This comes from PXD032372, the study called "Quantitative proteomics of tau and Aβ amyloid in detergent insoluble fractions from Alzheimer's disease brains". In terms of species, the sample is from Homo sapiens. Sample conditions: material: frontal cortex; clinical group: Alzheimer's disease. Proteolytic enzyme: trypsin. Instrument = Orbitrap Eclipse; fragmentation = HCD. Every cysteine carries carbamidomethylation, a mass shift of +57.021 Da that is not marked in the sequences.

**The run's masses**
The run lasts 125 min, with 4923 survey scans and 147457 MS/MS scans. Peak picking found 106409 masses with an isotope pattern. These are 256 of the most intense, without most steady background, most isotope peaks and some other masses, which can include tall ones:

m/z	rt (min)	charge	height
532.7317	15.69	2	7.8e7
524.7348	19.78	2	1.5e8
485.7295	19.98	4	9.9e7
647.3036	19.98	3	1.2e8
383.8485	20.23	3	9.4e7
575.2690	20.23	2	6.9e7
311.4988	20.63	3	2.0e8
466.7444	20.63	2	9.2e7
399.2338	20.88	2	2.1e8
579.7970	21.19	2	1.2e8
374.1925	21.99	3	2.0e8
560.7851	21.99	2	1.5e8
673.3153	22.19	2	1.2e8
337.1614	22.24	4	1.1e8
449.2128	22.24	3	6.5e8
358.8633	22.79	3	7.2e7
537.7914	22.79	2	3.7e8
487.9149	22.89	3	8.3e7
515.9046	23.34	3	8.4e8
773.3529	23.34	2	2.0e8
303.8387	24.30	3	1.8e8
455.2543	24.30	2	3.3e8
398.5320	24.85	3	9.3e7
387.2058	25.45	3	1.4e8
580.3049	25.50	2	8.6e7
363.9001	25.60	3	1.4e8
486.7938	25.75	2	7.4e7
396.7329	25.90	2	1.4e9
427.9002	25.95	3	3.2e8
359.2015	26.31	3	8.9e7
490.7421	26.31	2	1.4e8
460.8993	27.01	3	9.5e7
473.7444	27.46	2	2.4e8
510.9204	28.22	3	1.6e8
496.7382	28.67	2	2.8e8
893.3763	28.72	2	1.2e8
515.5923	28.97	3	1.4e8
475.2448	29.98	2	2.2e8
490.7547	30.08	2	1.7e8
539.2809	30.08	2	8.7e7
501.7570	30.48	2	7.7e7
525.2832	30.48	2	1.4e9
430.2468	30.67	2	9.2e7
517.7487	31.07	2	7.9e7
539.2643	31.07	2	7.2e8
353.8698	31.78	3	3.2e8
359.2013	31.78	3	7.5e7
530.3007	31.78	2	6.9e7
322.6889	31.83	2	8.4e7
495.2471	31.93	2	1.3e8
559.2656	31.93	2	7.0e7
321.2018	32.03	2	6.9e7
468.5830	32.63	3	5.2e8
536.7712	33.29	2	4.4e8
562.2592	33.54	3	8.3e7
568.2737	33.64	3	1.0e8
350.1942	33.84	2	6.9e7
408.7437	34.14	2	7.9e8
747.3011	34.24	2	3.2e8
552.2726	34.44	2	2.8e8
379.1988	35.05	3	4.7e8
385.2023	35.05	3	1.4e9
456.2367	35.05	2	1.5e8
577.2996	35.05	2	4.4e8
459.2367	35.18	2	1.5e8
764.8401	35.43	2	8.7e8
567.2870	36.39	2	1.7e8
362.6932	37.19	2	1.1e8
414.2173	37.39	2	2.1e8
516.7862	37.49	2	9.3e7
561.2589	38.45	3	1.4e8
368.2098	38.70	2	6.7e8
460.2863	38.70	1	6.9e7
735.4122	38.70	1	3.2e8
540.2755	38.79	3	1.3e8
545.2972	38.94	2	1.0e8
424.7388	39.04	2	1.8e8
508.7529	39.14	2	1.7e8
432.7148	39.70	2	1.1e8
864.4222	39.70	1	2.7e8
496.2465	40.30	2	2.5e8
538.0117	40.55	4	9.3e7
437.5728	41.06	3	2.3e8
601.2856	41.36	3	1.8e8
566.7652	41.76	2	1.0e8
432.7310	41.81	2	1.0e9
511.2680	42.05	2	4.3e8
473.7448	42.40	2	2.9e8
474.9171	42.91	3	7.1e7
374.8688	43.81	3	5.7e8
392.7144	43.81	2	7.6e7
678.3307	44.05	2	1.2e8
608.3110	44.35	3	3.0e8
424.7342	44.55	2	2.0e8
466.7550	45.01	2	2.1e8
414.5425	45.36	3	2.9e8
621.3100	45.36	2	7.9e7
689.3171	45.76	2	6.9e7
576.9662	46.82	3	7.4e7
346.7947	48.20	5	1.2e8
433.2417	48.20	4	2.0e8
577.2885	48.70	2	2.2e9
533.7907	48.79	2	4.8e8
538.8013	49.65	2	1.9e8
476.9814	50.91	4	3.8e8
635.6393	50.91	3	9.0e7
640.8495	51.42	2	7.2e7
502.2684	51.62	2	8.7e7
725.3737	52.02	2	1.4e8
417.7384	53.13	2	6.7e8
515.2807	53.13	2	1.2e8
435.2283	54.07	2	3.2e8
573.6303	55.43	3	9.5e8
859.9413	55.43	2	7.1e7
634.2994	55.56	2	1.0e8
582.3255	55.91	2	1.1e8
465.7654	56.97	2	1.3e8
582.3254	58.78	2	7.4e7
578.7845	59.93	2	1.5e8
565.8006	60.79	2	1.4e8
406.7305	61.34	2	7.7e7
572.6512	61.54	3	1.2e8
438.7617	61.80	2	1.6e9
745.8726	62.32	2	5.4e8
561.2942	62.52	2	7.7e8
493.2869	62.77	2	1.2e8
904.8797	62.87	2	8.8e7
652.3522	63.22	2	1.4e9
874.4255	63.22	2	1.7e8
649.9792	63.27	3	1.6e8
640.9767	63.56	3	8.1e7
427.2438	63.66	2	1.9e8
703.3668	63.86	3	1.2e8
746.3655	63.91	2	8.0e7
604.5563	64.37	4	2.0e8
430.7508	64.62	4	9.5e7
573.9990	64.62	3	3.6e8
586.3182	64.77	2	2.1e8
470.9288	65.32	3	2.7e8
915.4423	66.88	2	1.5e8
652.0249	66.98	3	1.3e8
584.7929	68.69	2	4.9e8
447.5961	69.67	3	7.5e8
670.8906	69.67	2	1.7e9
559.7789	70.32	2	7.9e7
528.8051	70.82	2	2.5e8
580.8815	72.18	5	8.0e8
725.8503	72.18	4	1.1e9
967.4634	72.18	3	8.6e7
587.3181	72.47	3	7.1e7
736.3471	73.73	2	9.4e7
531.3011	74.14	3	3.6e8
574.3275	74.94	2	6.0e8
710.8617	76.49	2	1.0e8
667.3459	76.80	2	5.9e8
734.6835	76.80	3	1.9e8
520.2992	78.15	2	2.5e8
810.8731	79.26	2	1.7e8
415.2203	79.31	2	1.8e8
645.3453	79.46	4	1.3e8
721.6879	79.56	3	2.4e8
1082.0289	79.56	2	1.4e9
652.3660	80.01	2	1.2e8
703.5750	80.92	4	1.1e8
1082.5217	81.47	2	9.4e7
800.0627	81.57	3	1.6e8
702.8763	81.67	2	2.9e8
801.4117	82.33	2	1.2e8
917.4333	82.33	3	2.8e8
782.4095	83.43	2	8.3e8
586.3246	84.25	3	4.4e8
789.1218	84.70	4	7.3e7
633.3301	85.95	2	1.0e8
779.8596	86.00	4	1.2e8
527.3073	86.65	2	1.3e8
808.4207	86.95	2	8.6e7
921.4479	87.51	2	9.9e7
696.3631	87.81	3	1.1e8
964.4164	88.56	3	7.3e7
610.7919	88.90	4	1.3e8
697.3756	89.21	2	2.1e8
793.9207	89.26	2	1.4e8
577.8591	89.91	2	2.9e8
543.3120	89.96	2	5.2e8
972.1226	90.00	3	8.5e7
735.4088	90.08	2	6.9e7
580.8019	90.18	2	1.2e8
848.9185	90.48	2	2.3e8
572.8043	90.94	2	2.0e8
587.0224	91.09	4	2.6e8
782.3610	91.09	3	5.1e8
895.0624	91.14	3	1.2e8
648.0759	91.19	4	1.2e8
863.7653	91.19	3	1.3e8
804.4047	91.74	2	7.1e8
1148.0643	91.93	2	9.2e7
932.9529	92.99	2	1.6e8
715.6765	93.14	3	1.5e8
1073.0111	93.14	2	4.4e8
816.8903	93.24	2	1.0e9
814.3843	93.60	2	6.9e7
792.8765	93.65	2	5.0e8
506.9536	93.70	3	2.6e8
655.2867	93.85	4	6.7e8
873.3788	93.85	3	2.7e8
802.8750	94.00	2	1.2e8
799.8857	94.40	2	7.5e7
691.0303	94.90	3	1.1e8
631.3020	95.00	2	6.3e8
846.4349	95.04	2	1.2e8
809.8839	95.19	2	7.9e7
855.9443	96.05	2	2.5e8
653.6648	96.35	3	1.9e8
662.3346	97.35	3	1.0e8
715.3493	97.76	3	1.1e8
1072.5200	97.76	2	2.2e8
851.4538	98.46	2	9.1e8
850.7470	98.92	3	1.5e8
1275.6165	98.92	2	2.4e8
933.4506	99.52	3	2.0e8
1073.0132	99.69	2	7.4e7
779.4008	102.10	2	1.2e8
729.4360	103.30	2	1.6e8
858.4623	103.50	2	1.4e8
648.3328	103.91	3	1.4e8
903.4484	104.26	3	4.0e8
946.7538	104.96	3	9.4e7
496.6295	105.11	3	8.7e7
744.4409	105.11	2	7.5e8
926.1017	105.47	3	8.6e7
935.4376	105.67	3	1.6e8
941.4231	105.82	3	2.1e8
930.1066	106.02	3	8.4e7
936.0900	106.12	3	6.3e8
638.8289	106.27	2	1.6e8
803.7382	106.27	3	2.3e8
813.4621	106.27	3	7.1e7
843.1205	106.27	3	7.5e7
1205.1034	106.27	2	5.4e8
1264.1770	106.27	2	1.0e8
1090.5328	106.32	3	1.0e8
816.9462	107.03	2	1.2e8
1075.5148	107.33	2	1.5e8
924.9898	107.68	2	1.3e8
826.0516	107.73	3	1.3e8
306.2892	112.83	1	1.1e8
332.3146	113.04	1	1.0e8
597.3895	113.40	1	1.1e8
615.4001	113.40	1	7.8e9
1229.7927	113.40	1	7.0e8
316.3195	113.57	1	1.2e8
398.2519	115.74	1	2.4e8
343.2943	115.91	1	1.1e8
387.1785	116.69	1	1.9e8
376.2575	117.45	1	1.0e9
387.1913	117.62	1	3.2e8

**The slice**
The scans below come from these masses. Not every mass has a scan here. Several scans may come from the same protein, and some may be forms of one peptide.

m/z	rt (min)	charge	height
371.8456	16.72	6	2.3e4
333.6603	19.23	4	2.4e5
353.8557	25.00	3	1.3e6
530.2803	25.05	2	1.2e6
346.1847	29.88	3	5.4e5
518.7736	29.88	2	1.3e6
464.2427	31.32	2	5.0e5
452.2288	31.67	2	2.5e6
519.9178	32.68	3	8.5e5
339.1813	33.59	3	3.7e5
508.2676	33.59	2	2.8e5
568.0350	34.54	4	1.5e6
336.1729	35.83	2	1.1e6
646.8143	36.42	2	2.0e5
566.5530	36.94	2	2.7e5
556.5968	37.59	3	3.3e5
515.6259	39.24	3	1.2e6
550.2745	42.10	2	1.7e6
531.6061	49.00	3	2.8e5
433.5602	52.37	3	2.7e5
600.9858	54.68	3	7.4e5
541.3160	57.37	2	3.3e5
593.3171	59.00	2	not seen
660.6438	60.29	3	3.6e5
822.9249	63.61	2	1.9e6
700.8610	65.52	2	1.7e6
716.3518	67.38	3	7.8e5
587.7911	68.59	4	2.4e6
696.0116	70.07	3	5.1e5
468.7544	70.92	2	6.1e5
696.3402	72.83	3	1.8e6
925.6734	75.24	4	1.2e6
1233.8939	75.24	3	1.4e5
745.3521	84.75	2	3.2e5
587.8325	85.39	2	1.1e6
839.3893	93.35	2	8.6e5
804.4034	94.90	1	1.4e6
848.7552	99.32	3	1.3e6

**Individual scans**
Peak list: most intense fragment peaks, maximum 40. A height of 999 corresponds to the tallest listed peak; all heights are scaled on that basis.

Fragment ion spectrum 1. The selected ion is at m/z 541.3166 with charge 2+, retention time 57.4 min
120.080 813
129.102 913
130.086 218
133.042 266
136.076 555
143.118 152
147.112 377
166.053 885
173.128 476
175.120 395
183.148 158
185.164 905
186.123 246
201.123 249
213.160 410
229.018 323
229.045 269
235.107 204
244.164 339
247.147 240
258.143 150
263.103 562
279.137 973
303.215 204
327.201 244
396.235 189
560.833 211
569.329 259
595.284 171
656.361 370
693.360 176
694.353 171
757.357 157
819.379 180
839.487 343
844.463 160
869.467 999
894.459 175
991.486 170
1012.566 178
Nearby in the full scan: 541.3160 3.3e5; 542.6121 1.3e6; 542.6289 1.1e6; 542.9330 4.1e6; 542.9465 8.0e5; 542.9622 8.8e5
Best match: LVNVSPDLPK
Match confidence: 99%
From: A-kinase anchor protein SPHKAP (SPHKAP, Q2M3C7)
Matched peaks:
129.102	y1-H2O
130.086	y1-NH3
147.112	y1
185.164	a2
213.160	b2
244.164	y2
327.201	b3
569.329	y5
656.361	y6
869.467	y8

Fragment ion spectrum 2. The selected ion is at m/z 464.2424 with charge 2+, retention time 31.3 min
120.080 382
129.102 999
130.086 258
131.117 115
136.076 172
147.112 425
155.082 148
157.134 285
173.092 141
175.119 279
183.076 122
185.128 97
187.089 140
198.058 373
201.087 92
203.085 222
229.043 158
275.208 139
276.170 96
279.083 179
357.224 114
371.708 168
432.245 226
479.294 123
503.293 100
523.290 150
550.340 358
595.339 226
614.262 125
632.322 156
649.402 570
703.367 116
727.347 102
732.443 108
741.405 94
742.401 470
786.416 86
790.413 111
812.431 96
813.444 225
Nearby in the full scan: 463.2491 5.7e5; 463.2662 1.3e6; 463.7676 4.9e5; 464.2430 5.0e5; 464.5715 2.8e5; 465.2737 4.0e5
Best match: M[Oxidation]MVAGFKK
Match confidence: 55%
Competing matches: MM[Oxidation]VAGFKK - 40%
From: Heterogeneous nuclear ribonucleoprotein U (HNRNPU, Q00839)
Matched peaks, taking the likeliest candidate:
120.080	imm. F
129.102	y1-H2O
130.086	y1-NH3
147.112	y1
275.208	y2
279.083	b2
432.245	precursor-CH4SO^2+
479.294	y4
550.340	y5
649.402	y6

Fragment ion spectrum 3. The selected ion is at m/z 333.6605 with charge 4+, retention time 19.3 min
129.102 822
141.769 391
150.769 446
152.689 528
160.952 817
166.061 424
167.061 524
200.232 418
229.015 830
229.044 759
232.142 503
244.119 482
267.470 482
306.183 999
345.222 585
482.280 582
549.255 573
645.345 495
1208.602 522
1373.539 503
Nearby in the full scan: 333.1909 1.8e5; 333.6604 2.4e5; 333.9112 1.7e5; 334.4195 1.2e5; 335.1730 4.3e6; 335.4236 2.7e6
Best match: PHGEHEYHLGR
Match confidence: 99%
From: Ras/Rap GTPase-activating protein SynGAP (SYNGAP1, Q96PV0)
Matched peaks:
232.142	y2
345.222	y3
482.280	y4
549.255	y9^2+
645.345	y5

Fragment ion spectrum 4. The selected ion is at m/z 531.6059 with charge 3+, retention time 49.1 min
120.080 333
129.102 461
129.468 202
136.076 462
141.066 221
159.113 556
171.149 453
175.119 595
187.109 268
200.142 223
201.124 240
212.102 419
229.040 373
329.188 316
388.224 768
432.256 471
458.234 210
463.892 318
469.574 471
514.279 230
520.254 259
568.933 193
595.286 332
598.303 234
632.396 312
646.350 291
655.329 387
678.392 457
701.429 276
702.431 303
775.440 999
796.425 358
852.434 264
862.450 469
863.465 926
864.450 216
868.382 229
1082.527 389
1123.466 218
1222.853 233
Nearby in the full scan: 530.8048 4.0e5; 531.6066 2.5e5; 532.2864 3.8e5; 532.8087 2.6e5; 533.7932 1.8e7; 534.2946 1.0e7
Best match: SVPNLTEGSLHEPGR
Match confidence: 99%
From: Ankyrin repeat domain-containing protein 27 (ANKRD27, Q96NW4)
Matched peaks:
159.113	a2
175.119	y1
187.109	b2
329.188	y3
458.234	y4
469.574	y13^3+
595.286	y5
598.303	y11^2+
655.329	y12^2+
852.434	y8
1082.527	y10

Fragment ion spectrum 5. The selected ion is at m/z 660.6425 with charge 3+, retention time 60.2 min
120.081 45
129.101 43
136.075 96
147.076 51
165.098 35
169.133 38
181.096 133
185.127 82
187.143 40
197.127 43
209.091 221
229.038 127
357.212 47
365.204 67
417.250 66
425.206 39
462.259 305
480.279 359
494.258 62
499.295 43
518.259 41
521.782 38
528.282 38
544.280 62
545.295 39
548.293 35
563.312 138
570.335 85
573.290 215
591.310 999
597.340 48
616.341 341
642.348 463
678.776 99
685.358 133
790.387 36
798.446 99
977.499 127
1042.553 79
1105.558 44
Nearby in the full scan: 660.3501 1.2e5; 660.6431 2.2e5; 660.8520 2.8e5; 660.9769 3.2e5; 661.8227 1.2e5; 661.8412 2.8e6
Best match: none found

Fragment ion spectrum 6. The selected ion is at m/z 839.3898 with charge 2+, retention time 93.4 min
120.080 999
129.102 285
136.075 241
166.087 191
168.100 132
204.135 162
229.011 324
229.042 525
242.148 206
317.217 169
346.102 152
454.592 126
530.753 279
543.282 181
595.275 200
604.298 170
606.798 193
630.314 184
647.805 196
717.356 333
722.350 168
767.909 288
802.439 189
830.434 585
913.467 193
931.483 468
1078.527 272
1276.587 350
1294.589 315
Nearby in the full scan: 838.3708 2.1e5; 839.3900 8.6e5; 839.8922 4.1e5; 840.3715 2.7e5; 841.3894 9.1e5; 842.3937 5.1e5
Best match: DRLSASSLTM[Oxidation]ESFAF
Match confidence: 99%
From: Heterogeneous nuclear ribonucleoprotein U (HNRNPU, Q00839)
Matched peaks:
120.080	imm. F
166.087	y1
530.753	b10-H2O^2+
543.282	b5
595.275	b11-H2O^2+
630.314	b6
647.805	b12^2+
717.356	b7
802.439	a8
830.434	b8
913.467	b9-H2O
931.483	b9
1078.527	b10
1276.587	b12-H2O
1294.589	b12

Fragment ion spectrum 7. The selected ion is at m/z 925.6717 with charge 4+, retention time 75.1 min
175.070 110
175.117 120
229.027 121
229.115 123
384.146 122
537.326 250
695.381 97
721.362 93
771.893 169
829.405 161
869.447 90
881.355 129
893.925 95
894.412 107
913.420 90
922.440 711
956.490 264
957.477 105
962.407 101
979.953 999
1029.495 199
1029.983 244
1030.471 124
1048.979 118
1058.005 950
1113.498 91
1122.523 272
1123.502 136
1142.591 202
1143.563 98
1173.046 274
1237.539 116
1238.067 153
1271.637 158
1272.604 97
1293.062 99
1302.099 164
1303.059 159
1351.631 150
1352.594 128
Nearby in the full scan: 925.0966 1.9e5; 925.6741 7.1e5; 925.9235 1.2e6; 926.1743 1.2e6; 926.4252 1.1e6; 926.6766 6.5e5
Best match: SSSSASSFASVVEETEGVDGEDTGLESVSSSGTPHKR
Match confidence: 99%
From: Rap1 GTPase-activating protein 1 (RAP1GAP, P47736)
Matched peaks:
175.070	b2
175.117	y1
537.326	y4
695.381	y6
721.362	y14^2+
771.893	y15^2+
829.405	y16^2+
869.447	y8
881.355	b10-H2O
893.925	y17^2+
913.420	y18-H2O^2+
922.440	y18^2+
956.490	y9
979.953	y19^2+
1029.495	y20^2+
1048.979	y21-H2O^2+
1058.005	y21^2+
1113.498	y22-H2O^2+
1122.523	y22^2+
1142.591	y11
1173.046	y23^2+
1271.637	y12
1293.062	y25-H2O^2+
1302.099	y25^2+
1351.631	y26^2+

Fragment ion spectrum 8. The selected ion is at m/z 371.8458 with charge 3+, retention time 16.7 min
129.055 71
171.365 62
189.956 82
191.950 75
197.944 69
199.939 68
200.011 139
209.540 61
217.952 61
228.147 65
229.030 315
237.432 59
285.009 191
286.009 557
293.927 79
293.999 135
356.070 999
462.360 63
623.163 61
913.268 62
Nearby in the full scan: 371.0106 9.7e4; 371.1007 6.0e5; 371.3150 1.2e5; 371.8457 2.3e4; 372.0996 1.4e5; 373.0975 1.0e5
Best match: no reliable match

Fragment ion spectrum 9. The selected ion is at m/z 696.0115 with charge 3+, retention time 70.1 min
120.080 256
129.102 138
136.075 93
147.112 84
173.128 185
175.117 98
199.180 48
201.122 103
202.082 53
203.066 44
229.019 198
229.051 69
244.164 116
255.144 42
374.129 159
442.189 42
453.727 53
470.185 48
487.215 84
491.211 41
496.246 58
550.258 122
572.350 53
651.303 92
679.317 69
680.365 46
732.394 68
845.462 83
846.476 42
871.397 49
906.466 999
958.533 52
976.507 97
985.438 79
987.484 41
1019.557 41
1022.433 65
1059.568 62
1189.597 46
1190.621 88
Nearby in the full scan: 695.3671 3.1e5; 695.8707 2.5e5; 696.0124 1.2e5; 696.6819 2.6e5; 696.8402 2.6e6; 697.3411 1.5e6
Best match: LIKDDFLQQNGYTPYDR
Match confidence: 90%
From: V-type proton ATPase catalytic subunit A (ATP6V1A, P38606)
Matched peaks:
120.080	imm. F
136.075	imm. Y
175.117	y1
199.180	a2
491.211	int(DDFL)
550.258	y4
651.303	y5
732.394	b6
845.462	b7
871.397	y7
985.438	y8
Likely also present: DSGNIPEAIASYR, 2+, precursor 696.84. Ions: b2 203.066, b4 374.129, b5 487.215, y4 496.246, y6 680.365, y8 906.466

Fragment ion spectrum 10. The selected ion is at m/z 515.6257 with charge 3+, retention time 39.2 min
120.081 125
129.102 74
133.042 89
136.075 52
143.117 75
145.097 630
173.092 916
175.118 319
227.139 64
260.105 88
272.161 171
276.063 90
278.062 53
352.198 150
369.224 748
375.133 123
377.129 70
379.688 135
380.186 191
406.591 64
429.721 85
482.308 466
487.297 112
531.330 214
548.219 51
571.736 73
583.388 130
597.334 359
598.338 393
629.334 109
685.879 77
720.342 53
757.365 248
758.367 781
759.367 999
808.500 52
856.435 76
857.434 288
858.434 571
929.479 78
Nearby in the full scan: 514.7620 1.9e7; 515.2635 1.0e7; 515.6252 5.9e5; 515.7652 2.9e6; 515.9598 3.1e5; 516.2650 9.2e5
Best match: [Gln->pyro-Glu]-QSERPRPQPVVLR
Match confidence: 90%
From: Ras/Rap GTPase-activating protein SynGAP (SYNGAP1, Q96PV0)
Matched peaks:
175.118	y1
406.591	y10^3+
531.330	y9^2+
583.388	y5
629.334	b11^2+
685.879	b12^2+
720.342	b6-NH3
808.500	y7
Likely also present: TAVCDIPPR, 2+, precursor 514.76. Ions: b2 173.092, b3 272.161, y3 369.224, y4 482.308, y5 597.334, y6 757.365, y7 856.435

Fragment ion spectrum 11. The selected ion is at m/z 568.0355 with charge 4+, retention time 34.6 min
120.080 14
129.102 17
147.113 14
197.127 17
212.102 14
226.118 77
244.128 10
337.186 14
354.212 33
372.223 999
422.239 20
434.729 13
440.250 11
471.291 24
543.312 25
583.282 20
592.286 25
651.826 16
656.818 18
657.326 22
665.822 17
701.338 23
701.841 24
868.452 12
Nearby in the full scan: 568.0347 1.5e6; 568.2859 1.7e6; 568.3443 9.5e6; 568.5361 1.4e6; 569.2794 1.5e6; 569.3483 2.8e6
Best match: KPNTVSTSHSGSFAPNNPDLAK
Match confidence: 60%
From: Rap1 GTPase-activating protein 1 (RAP1GAP, P47736), if the peptide is right
Matched peaks:
120.080	imm. F
129.102	y1-H2O
147.113	y1
434.729	y8^2+
543.312	y5
583.282	b12-H2O^2+
592.286	b12^2+
656.818	b13-H2O^2+
665.822	b13^2+
701.338	b14^2+
701.841	b14^2+ isotope
868.452	y8

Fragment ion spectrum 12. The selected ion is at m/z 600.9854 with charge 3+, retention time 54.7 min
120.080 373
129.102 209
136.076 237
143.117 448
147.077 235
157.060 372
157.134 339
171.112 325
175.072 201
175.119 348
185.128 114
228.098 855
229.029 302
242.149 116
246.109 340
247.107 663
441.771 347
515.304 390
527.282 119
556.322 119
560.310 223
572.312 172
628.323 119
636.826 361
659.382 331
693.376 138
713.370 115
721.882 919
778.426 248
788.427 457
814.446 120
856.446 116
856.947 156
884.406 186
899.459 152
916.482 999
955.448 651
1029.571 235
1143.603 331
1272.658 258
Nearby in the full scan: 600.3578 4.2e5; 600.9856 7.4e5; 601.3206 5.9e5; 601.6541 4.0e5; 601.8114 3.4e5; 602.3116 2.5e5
Best match: SSAIGIENIQEVQEKR
Match confidence: 99%
From: Rap1 GTPase-activating protein 1 (RAP1GAP, P47736)
Matched peaks:
143.117	int(IG-CO)
147.077	a2
157.060	b2-H2O
157.134	int(AI-CO)
171.112	int(IG)
175.072	b2
175.119	y1
185.128	int(AI)
228.098	b3-H2O
242.149	int(IQ)
246.109	b3
560.310	y4
572.312	y9^2+
628.323	y10-NH3^2+
636.826	y10^2+
659.382	y5
693.376	y11^2+
713.370	y12-NH3^2+
721.882	y12^2+
778.426	y13^2+
788.427	y6
899.459	y7-NH3
916.482	y7
1029.571	y8
1143.603	y9
1272.658	y10

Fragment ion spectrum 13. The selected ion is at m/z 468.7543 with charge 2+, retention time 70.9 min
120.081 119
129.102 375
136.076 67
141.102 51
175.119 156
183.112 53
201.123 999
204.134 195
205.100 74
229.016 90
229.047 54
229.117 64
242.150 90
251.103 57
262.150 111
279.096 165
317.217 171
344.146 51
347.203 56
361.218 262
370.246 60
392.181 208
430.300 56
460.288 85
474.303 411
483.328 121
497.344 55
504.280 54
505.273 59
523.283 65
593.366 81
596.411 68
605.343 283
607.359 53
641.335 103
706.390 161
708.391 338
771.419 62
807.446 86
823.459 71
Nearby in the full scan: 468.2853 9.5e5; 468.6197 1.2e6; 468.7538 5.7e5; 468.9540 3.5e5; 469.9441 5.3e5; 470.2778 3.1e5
Best match: DIDYLIGK
Match confidence: 99%
From: E3 ubiquitin-protein ligase TRIM36 (TRIM36, Q9NQ86)
Matched peaks:
129.102	y1-H2O
136.076	imm. Y
201.123	a2
204.134	y2
229.117	b2
317.217	y3
344.146	b3
392.181	int(IDY)
430.300	y4
593.366	y5
708.391	y6
Likely also present: LKGAILTTMLVSR, 3+, precursor 468.29. Ions: y1 175.119, y2 262.150, y3 361.218, b4 370.246, y4 474.303, b5 483.328, b6 596.411, y5 605.343, y6 706.390

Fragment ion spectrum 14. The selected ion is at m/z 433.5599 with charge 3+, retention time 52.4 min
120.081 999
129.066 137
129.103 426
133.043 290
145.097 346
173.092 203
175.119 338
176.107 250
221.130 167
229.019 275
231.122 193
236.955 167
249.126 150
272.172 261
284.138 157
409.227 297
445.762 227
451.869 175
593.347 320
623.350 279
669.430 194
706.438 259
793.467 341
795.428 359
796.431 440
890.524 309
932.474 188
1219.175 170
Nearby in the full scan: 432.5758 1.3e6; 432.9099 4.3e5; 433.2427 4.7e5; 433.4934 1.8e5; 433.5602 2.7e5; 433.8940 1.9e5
Best match: FTCPSLALHPR
Match confidence: 99%
From: WD repeat-containing protein 25 (WDR25, Q64LD2)
Matched peaks:
120.081	imm. F
133.043	imm. C(cam)
175.119	y1
221.130	a2
249.126	b2
272.172	y2
409.227	y3
445.762	y8^2+
593.347	y5
706.438	y6
793.467	y7
890.524	y8

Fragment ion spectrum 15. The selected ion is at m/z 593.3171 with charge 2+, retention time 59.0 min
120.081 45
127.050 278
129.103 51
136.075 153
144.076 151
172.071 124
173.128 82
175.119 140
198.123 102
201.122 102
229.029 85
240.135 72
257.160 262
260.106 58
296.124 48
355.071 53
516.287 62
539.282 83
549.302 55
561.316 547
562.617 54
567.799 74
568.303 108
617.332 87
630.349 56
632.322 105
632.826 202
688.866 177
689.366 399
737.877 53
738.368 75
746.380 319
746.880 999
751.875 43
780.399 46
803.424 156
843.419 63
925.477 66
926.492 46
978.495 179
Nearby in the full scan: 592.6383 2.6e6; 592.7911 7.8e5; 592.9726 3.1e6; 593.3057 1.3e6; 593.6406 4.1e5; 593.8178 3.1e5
Best match: unidentified

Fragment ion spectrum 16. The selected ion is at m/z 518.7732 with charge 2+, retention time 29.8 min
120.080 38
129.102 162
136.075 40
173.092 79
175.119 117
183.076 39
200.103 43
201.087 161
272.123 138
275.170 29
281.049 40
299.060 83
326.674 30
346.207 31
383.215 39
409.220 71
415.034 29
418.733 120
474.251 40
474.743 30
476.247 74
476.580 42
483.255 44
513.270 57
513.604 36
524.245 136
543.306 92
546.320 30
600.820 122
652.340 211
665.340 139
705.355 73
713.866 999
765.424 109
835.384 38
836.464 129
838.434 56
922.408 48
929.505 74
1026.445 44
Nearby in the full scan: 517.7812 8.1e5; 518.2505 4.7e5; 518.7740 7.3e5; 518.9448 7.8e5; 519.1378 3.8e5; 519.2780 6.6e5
Best match: AEALKDFSR
Match confidence: 99%
From: Rap1 GTPase-activating protein 1 (RAP1GAP, P47736)
Matched peaks:
120.080	imm. F
173.092	a2
175.119	y1
183.076	b2-H2O
201.087	b2
272.123	b3
326.674	y5^2+
383.215	y6^2+
409.220	y3
418.733	y7^2+
474.251	y8-H2O^2+
474.743	y8-NH3^2+
483.255	y8^2+
524.245	y4
652.340	y5
765.424	y6
836.464	y7

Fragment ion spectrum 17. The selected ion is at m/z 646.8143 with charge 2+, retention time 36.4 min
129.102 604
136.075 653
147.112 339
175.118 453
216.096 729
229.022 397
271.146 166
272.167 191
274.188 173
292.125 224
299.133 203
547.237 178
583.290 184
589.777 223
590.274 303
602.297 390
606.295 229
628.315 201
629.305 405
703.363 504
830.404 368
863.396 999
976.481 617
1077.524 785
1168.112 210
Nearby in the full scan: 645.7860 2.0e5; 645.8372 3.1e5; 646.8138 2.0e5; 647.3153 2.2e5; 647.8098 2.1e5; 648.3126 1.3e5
Best match: SQTLCSENVVR
Match confidence: 99%
From: A-kinase anchor protein SPHKAP (SPHKAP, Q2M3C7)
Matched peaks:
175.118	y1
216.096	b2
274.188	y2
299.133	b3-H2O
703.363	y6
863.396	y7
976.481	y8
1077.524	y9

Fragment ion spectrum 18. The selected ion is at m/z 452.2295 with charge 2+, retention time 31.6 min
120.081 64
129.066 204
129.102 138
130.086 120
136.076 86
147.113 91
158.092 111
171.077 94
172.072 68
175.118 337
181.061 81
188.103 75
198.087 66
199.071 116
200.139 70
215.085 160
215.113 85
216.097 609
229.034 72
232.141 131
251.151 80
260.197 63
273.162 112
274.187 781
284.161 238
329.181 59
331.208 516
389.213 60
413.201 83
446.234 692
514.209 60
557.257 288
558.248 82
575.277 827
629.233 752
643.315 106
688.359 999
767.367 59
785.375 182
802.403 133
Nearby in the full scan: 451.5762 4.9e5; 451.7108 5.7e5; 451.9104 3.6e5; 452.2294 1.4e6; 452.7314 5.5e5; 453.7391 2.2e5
Best match: TNLEDVGR
Match confidence: 99%
From: Elongation factor Ts, mitochondrial (TSFM, P43897)
Matched peaks:
158.092	y1-NH3
175.118	y1
188.103	a2
198.087	b2-H2O
199.071	b2-NH3
215.113	y2-NH3
216.097	b2
232.141	y2
329.181	b3
331.208	y3
446.234	y4
558.248	y5-NH3
575.277	y5
688.359	y6
785.375	y7-NH3
802.403	y7

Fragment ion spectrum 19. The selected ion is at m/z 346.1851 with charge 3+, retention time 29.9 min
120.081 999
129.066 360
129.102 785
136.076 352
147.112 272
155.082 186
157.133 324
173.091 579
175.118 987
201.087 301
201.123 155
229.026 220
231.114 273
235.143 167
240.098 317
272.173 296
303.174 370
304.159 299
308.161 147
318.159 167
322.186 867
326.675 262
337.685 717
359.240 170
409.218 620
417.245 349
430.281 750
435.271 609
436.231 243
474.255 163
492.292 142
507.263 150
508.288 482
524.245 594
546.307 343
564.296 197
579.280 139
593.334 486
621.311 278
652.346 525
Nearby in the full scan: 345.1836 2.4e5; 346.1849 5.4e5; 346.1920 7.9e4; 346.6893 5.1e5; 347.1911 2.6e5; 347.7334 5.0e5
Same neutral mass as scan 16, at another charge and at about the same time. The peaks in common include that scan's b2, y1, y3, y4, y5 and y5^2+.
Best match: AEALKDFSR
Match confidence: 99%
From: Rap1 GTPase-activating protein 1 (RAP1GAP, P47736)
Matched peaks:
120.081	imm. F
173.091	a2
175.118	y1
201.087	b2
318.159	y5-NH3^2+
326.675	y5^2+
409.218	y3
474.255	y8-H2O^2+
524.245	y4
652.346	y5

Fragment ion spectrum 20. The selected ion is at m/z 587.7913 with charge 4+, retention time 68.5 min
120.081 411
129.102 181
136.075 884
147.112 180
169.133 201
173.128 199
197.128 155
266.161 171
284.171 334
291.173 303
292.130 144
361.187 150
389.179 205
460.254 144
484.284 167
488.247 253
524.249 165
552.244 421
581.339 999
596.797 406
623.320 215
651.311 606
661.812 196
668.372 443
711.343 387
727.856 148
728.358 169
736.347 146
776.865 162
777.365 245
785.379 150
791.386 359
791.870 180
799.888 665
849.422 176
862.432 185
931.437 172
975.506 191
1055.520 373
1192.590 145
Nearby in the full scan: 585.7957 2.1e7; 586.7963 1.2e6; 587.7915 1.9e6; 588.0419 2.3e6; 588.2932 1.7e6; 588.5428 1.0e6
Best match: VPSGFYVGSYVHGAMQSPSLHK
Match confidence: 99%
From: Elongation factor Ts, mitochondrial (TSFM, P43897)
Matched peaks:
120.081	imm. F
129.102	y1-H2O
136.075	imm. Y
147.112	y1
169.133	a2
197.128	b2
266.161	y2-H2O
284.171	y2
291.173	y5^2+
292.130	int(SGF)
389.179	int(PSGF)
460.254	a5
484.284	y4
488.247	b5
552.244	int(PSGFY)
581.339	y5
596.797	y11^2+
623.320	a6
651.311	b6
668.372	y6
711.343	b14^2+
727.856	y13^2+
728.358	y13^2+ isotope
776.865	b15^2+
777.365	b15^2+ isotope
799.888	y15^2+
849.422	y16^2+
1055.520	y10
1192.590	y11

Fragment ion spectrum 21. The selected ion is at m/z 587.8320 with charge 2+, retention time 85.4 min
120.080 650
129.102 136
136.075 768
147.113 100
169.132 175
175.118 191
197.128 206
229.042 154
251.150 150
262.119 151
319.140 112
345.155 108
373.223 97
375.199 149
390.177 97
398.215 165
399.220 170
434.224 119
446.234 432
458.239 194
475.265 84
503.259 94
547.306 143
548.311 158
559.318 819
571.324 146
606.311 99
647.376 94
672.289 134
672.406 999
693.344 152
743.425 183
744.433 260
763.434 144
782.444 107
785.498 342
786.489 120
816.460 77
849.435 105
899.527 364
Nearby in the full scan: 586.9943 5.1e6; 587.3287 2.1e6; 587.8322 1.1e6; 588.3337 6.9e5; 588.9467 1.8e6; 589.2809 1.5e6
Best match: AGFNLLLAAER
Match confidence: 99%
From: E3 ubiquitin-protein ligase TRIM36 (TRIM36, Q9NQ86)
Matched peaks:
120.080	imm. F
175.118	y1
262.119	int(FN)
319.140	int(GFN)
375.199	y3
390.177	b4
446.234	y4
475.265	a5
503.259	b5
559.318	y5
672.406	y6
899.527	y8
Likely also present: IHFPLATYAPVISAEK, 3+, precursor 586.33. Ions: y1 147.113, b2 251.150, b3 398.215, y4 434.224, y5 547.306, y7 743.425

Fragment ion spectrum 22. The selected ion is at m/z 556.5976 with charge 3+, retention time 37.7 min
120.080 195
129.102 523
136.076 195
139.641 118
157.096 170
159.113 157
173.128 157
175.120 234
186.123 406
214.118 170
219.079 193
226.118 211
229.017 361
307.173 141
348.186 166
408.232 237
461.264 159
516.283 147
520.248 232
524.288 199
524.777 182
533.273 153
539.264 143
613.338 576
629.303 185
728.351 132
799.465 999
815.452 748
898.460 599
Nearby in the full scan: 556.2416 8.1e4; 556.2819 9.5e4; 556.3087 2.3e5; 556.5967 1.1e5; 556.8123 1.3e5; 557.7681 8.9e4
Best match: RAEYFDGSEPVQNR
Match confidence: 80%
From: Pre-mRNA-splicing factor SYF1 (XAB2, Q9HCS7), if the peptide is right
Matched peaks:
120.080	imm. F
136.076	imm. Y
175.120	y1
307.173	y5^2+
516.283	y4
520.248	b4
613.338	y5

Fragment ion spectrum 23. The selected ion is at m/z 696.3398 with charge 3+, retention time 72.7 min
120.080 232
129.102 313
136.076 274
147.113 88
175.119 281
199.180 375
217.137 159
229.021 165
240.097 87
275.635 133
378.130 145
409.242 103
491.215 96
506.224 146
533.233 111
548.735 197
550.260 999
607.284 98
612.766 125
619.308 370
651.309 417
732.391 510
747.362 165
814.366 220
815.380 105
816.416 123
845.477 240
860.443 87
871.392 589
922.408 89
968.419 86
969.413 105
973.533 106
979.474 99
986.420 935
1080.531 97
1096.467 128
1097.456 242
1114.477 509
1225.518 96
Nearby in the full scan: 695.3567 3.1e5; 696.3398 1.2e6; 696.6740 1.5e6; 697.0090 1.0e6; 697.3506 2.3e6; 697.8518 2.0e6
Compared with scan 9, the neutral mass is about 0.98 Da heavier. The peaks in common include that scan's b6, b7, y1, y4, y5 and y7. Moved by the same mass: scan 9's y8 to 986.420.
Best match: LIKDDFLQQN[Deamidated]GYTPYDR
Match confidence: 99%
From: V-type proton ATPase catalytic subunit A (ATP6V1A, P38606)
Matched peaks:
120.080	imm. F
136.076	imm. Y
175.119	y1
199.180	a2
275.635	y4^2+
378.130	int(DDF)
491.215	int(DDFL)
506.224	int(KDDF)
533.233	y4-NH3
548.735	y9-H2O^2+
550.260	y4
612.766	y10-H2O^2+
651.309	y5
732.391	b6
814.366	y6
845.477	b7
871.392	y7
922.408	y15-NH3^2+
973.533	b8
986.420	y8
1096.467	y9-H2O
1097.456	y9-NH3
1114.477	y9
1225.518	y10-NH3

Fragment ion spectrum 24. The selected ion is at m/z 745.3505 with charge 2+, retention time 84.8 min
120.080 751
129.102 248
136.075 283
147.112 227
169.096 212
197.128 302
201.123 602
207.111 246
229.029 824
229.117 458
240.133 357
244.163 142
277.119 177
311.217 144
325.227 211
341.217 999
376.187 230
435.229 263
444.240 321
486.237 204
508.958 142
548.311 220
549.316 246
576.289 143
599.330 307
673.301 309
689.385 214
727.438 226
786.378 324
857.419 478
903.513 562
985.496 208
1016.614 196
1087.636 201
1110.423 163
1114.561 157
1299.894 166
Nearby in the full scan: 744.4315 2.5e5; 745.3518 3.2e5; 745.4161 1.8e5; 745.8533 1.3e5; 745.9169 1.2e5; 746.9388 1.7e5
Best match: DLFEQALDGCPPK
Match confidence: 99%
From: Pre-mRNA-splicing factor SYF1 (XAB2, Q9HCS7)
Matched peaks:
120.080	imm. F
129.102	y1-H2O
147.112	y1
201.123	a2
229.117	b2
244.163	y2
277.119	int(FE)
341.217	y3
376.187	b3
673.301	y6
786.378	y7
857.419	y8
985.496	y9

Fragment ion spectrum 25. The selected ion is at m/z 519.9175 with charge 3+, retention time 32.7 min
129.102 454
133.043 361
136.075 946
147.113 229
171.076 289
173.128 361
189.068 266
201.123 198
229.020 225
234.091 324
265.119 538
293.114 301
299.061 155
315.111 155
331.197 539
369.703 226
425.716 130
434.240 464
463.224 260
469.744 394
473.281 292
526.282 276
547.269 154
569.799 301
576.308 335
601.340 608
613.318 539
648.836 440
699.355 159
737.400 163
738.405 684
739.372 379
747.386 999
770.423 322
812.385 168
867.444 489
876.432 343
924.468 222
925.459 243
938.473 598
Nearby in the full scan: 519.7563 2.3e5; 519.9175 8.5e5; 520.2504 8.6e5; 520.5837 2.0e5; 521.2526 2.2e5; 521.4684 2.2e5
Best match: CTASSLAEHQANLR
Match confidence: 99%
From: Ras/Rap GTPase-activating protein SynGAP (SYNGAP1, Q96PV0)
Matched peaks:
133.043	a1
173.128	int(SL-CO)
201.123	int(SL)
234.091	a2
315.111	b3-H2O
369.703	y6^2+
425.716	y7-NH3^2+
469.744	y8^2+
473.281	y4
526.282	y9^2+
569.799	y10^2+
601.340	y5
613.318	y11^2+
648.836	y12^2+
699.355	y13^2+
738.405	y6
867.444	y7
938.473	y8

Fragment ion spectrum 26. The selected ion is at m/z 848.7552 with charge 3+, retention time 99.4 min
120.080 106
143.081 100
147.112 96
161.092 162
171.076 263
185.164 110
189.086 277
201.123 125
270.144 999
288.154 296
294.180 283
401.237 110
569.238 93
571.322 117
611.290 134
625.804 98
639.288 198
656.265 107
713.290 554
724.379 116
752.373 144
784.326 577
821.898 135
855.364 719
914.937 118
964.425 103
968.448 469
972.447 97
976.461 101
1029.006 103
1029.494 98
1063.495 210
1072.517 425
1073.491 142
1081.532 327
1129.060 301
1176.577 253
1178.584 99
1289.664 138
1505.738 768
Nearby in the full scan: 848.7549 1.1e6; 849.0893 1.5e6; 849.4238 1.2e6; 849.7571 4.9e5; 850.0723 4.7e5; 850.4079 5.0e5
Best match: STVLSLDWHPNNVLLAAGSCDFK
Match confidence: 99%
From: Actin-related protein 2/3 complex subunit 1A (ARPC1A, Q92747) (or a close relative)
Matched peaks:
120.080	imm. F
143.081	int(AA)
147.112	y1
161.092	a2
171.076	b2-H2O
189.086	b2
201.123	int(TV)
270.144	b3-H2O
288.154	b3
294.180	y2
401.237	b4
569.238	y4
625.804	b11^2+
656.265	y5
713.290	y6
784.326	y7
821.898	y15^2+
855.364	y8
914.937	y16^2+
968.448	y9
972.447	y17^2+
1029.006	y18^2+
1063.495	y19-H2O^2+
1072.517	y19^2+
1081.532	y10
1129.060	y20^2+
1178.584	y21^2+
1505.738	y14

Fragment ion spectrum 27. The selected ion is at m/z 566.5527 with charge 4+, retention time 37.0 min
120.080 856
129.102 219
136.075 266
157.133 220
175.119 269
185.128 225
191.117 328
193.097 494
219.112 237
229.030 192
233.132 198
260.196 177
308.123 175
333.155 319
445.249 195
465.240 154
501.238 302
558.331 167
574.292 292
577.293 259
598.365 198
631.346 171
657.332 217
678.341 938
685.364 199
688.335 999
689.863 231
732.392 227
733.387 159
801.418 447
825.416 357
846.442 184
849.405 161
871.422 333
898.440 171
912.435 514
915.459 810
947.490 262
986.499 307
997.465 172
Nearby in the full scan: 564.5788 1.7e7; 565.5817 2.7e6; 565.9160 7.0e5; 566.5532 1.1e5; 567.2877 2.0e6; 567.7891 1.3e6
Best match: DRTQIALSPNNHEVHIYKK
Match confidence: 60%
From: Actin-related protein 2/3 complex subunit 1A (ARPC1A, Q92747), if the peptide is right
Matched peaks:
129.102	y1-H2O
136.075	imm. Y
501.238	b4
685.364	b6
689.863	y11^2+
733.387	y12^2+
986.499	b17-NH3^2+
Likely also present: FANLNEQAAR, 2+, precursor 567.29. Ions: y1 175.119, b2 219.112, b3 333.155, y4 445.249, y5 574.292, y6 688.335, y7 801.418, y8 915.459

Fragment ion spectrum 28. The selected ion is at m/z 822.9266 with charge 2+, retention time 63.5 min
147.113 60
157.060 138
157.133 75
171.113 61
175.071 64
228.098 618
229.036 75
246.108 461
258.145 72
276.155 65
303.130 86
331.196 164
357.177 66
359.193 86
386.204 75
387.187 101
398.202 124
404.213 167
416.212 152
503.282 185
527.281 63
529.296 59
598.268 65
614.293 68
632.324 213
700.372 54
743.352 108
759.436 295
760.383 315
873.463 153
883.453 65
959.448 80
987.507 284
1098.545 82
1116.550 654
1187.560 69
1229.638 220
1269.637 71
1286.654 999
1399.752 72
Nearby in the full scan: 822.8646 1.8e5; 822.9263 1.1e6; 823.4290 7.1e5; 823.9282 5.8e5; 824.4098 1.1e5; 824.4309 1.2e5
Compared with scan 12, the neutral mass is about 156.10 Da lighter. Shared peaks include that scan's b2 and b3. Shifted by that mass: that scan's y4 to 404.213 (y3 here), y5 to 503.282 (y4 here), y6 to 632.324 (y5 here), y7 to 760.383 (y6 here), y8 to 873.463 (y7 here).
Best match: SSAIGIENIQEVQEK
Match confidence: 99%
From: Rap1 GTPase-activating protein 1 (RAP1GAP, P47736)
Matched peaks:
147.113	y1
157.060	b2-H2O
171.113	int(IG)
175.071	b2
228.098	b3-H2O
246.108	b3
258.145	y2-H2O
276.155	y2
331.196	a4
357.177	int(IEN)
359.193	b4
386.204	y3-H2O
387.187	y3-NH3
398.202	b5-H2O
404.213	y3
416.212	b5
503.282	y4
529.296	b6
632.324	y5
700.372	y12^2+
743.352	y6-NH3
760.383	y6
873.463	y7
987.507	y8
1098.545	y9-H2O
1116.550	y9
1229.638	y10
1269.637	y11-NH3
1286.654	y11
1399.752	y12

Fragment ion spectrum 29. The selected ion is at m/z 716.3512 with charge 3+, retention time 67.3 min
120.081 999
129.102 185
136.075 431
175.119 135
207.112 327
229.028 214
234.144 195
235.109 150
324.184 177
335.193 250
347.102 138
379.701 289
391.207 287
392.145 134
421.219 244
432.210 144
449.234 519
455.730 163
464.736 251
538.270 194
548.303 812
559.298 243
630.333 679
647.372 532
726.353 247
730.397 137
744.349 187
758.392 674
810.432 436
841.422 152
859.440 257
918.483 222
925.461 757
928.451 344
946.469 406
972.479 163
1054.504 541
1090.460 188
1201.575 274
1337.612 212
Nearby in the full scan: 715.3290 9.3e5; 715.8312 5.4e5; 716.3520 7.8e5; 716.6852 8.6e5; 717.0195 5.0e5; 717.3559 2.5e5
Best match: SFRPAAQTSFEDYVVNTSK
Match confidence: 99%
From: E3 ubiquitin-protein ligase TRIM36 (TRIM36, Q9NQ86)
Matched peaks:
120.081	imm. F
129.102	y1-H2O
136.075	imm. Y
207.112	a2
234.144	y2
235.109	b2
335.193	y3
379.701	b7^2+
391.207	b3
392.145	int(FED)
421.219	b8-H2O^2+
432.210	y4-NH3
449.234	y4
464.736	b9-H2O^2+
538.270	b10-H2O^2+
548.303	y5
559.298	b5
630.333	b6
647.372	y6
730.397	a7
758.392	b7
810.432	y7
841.422	b8-H2O
859.440	b8
918.483	a9
925.461	y8
928.451	b9-H2O
946.469	b9
1054.504	y9
1201.575	y10
1337.612	b12

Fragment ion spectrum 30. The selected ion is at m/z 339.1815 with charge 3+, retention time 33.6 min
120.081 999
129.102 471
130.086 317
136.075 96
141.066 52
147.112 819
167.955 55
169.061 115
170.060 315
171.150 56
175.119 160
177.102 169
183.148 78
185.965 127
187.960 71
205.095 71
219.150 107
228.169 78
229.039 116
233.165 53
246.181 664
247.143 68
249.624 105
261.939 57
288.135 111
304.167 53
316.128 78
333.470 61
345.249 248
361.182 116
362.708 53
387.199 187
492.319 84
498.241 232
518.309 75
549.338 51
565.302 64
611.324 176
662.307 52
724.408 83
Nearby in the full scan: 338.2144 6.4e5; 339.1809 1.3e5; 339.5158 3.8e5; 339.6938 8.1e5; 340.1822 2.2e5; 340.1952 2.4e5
Best match: SGFLIHGER
Match confidence: 99%
From: Sprouty-related, EVH1 domain-containing protein 2 (SPRED2, Q7Z698)
Matched peaks:
120.081	imm. F
175.119	y1
249.624	y4^2+
361.182	y3
362.708	y6^2+
387.199	b4-H2O
498.241	y4
611.324	y5
724.408	y6

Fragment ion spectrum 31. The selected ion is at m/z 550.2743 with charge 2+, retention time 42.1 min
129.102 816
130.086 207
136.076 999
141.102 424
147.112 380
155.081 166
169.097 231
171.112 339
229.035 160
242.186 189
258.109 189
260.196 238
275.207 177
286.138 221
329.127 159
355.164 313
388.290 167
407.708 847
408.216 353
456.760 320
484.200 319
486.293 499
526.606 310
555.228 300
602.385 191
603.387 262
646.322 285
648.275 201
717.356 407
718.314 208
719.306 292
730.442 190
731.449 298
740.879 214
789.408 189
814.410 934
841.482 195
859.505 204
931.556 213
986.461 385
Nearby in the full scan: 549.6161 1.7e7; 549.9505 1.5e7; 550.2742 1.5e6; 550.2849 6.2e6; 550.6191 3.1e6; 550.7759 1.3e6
Best match: LGDPACPEIK
Match confidence: 99%
From: Rap1 GTPase-activating protein 1 (RAP1GAP, P47736)
Matched peaks:
129.102	y1-H2O
130.086	y1-NH3
147.112	y1
171.112	b2
242.186	y2-H2O
260.196	y2
286.138	b3
329.127	int(PAC)
407.708	y7^2+
486.293	y4
646.322	y5
717.356	y6
814.410	y7
986.461	y9

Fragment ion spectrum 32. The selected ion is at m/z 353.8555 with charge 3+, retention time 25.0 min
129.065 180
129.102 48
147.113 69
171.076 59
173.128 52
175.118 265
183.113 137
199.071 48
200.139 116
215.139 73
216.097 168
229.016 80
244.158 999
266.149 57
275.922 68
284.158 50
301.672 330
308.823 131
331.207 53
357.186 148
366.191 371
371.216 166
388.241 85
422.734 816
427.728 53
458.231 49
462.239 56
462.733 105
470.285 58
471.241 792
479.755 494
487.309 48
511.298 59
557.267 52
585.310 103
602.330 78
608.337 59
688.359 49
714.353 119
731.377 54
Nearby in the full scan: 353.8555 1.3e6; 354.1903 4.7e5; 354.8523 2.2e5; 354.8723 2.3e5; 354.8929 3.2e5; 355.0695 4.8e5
Against scan 18, this peptide measures about 156.10 Da heavier. The peaks in common include scan 18's b2 and y1. Shifted by that mass: scan 18's y2 to 388.241 (y3 here), y3 to 487.309 (y4 here), y4 to 602.330 (y5 here), y5 to 731.377 (y6 here).
Best match: TNLEDVGRR
Match confidence: 99%
From: Elongation factor Ts, mitochondrial (TSFM, P43897)
Matched peaks:
175.118	y1
199.071	b2-NH3
216.097	b2
244.158	y4^2+
301.672	y5^2+
357.186	y6-H2O^2+
366.191	y6^2+
371.216	y3-NH3
388.241	y3
422.734	y7^2+
470.285	y4-NH3
471.241	y8-NH3^2+
479.755	y8^2+
487.309	y4
585.310	y5-NH3
602.330	y5
714.353	y6-NH3
731.377	y6

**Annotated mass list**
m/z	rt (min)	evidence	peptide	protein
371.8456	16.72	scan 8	unlabelled	-
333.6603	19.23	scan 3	PHGEHEYHLGR	SYNGAP1
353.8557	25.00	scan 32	TNLEDVGRR	TSFM
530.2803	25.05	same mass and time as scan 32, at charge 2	TNLEDVGRR	TSFM
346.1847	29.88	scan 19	AEALKDFSR	RAP1GAP
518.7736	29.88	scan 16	AEALKDFSR	RAP1GAP
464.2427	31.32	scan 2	M[Oxidation]MVAGFKK (site uncertain)	HNRNPU
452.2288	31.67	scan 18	TNLEDVGR	TSFM
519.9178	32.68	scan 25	CTASSLAEHQANLR	SYNGAP1
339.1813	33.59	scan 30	SGFLIHGER	SPRED2
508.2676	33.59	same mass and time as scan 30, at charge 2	SGFLIHGER	SPRED2
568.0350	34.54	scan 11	KPNTVSTSHSGSFAPNNPDLAK (uncertain)	RAP1GAP, if the peptide is right
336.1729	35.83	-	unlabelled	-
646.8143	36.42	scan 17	SQTLCSENVVR	SPHKAP
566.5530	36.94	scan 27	DRTQIALSPNNHEVHIYKK (uncertain)	ARPC1A, if the peptide is right
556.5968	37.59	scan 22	RAEYFDGSEPVQNR (uncertain)	XAB2, if the peptide is right
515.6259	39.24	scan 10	[Gln->pyro-Glu]-QSERPRPQPVVLR	SYNGAP1
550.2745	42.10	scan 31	LGDPACPEIK	RAP1GAP
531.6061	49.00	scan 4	SVPNLTEGSLHEPGR	ANKRD27
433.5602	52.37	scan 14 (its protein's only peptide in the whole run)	FTCPSLALHPR	WDR25 (rests on one peptide)
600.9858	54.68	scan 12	SSAIGIENIQEVQEKR	RAP1GAP
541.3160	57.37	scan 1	LVNVSPDLPK	SPHKAP
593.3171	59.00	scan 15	unlabelled	-
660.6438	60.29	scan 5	unlabelled	-
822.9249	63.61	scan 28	SSAIGIENIQEVQEK	RAP1GAP
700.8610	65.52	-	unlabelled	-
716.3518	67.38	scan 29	SFRPAAQTSFEDYVVNTSK	TRIM36
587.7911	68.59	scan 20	VPSGFYVGSYVHGAMQSPSLHK	TSFM
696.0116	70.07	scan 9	LIKDDFLQQNGYTPYDR	ATP6V1A
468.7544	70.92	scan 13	DIDYLIGK	TRIM36
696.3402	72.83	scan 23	LIKDDFLQQN[Deamidated]GYTPYDR	ATP6V1A
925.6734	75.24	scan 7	SSSSASSFASVVEETEGVDGEDTGLESVSSSGTPHKR	RAP1GAP
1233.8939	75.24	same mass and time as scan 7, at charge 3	SSSSASSFASVVEETEGVDGEDTGLESVSSSGTPHKR	RAP1GAP
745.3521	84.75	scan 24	DLFEQALDGCPPK	XAB2
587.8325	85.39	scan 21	AGFNLLLAAER	TRIM36
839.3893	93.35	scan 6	DRLSASSLTM[Oxidation]ESFAF	HNRNPU
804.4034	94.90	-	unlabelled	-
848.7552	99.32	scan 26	STVLSLDWHPNNVLLAAGSCDFK	ARPC1A (or a close relative)

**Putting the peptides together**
- Scans 1 and 17: 2 peptides of A-kinase anchor protein SPHKAP (SPHKAP, Q2M3C7). These scans cover residues 104-113 and 654-664 of its 1700 residues.
- Scans 2 and 6: 2 peptides of Heterogeneous nuclear ribonucleoprotein U (HNRNPU, Q00839). These scans cover residues 304-318 and 537-544 of its 825 residues.
- Scans 3, 10 and 25: 3 peptides of Ras/Rap GTPase-activating protein SynGAP (SYNGAP1, Q96PV0). These scans cover residues 94-104, 531-544 and 737-749 of its 1343 residues.
- Scans 7, 12, 16, 19, 28 and 31: 5 peptides of Rap1 GTPase-activating protein 1 (RAP1GAP, P47736). These scans cover residues 498-513, 559-604 and 639-648 of its 663 residues. Scan 11 may belong here too.
- Scans 13, 21 and 29: 3 peptides of E3 ubiquitin-protein ligase TRIM36 (TRIM36, Q9NQ86). These scans cover residues 263-270, 384-402 and 541-551 of its 728 residues.
- Scans 18, 20 and 32: 3 peptides of Elongation factor Ts, mitochondrial (TSFM, P43897). These scans cover residues 207-228 and 247-255 of its 325 residues.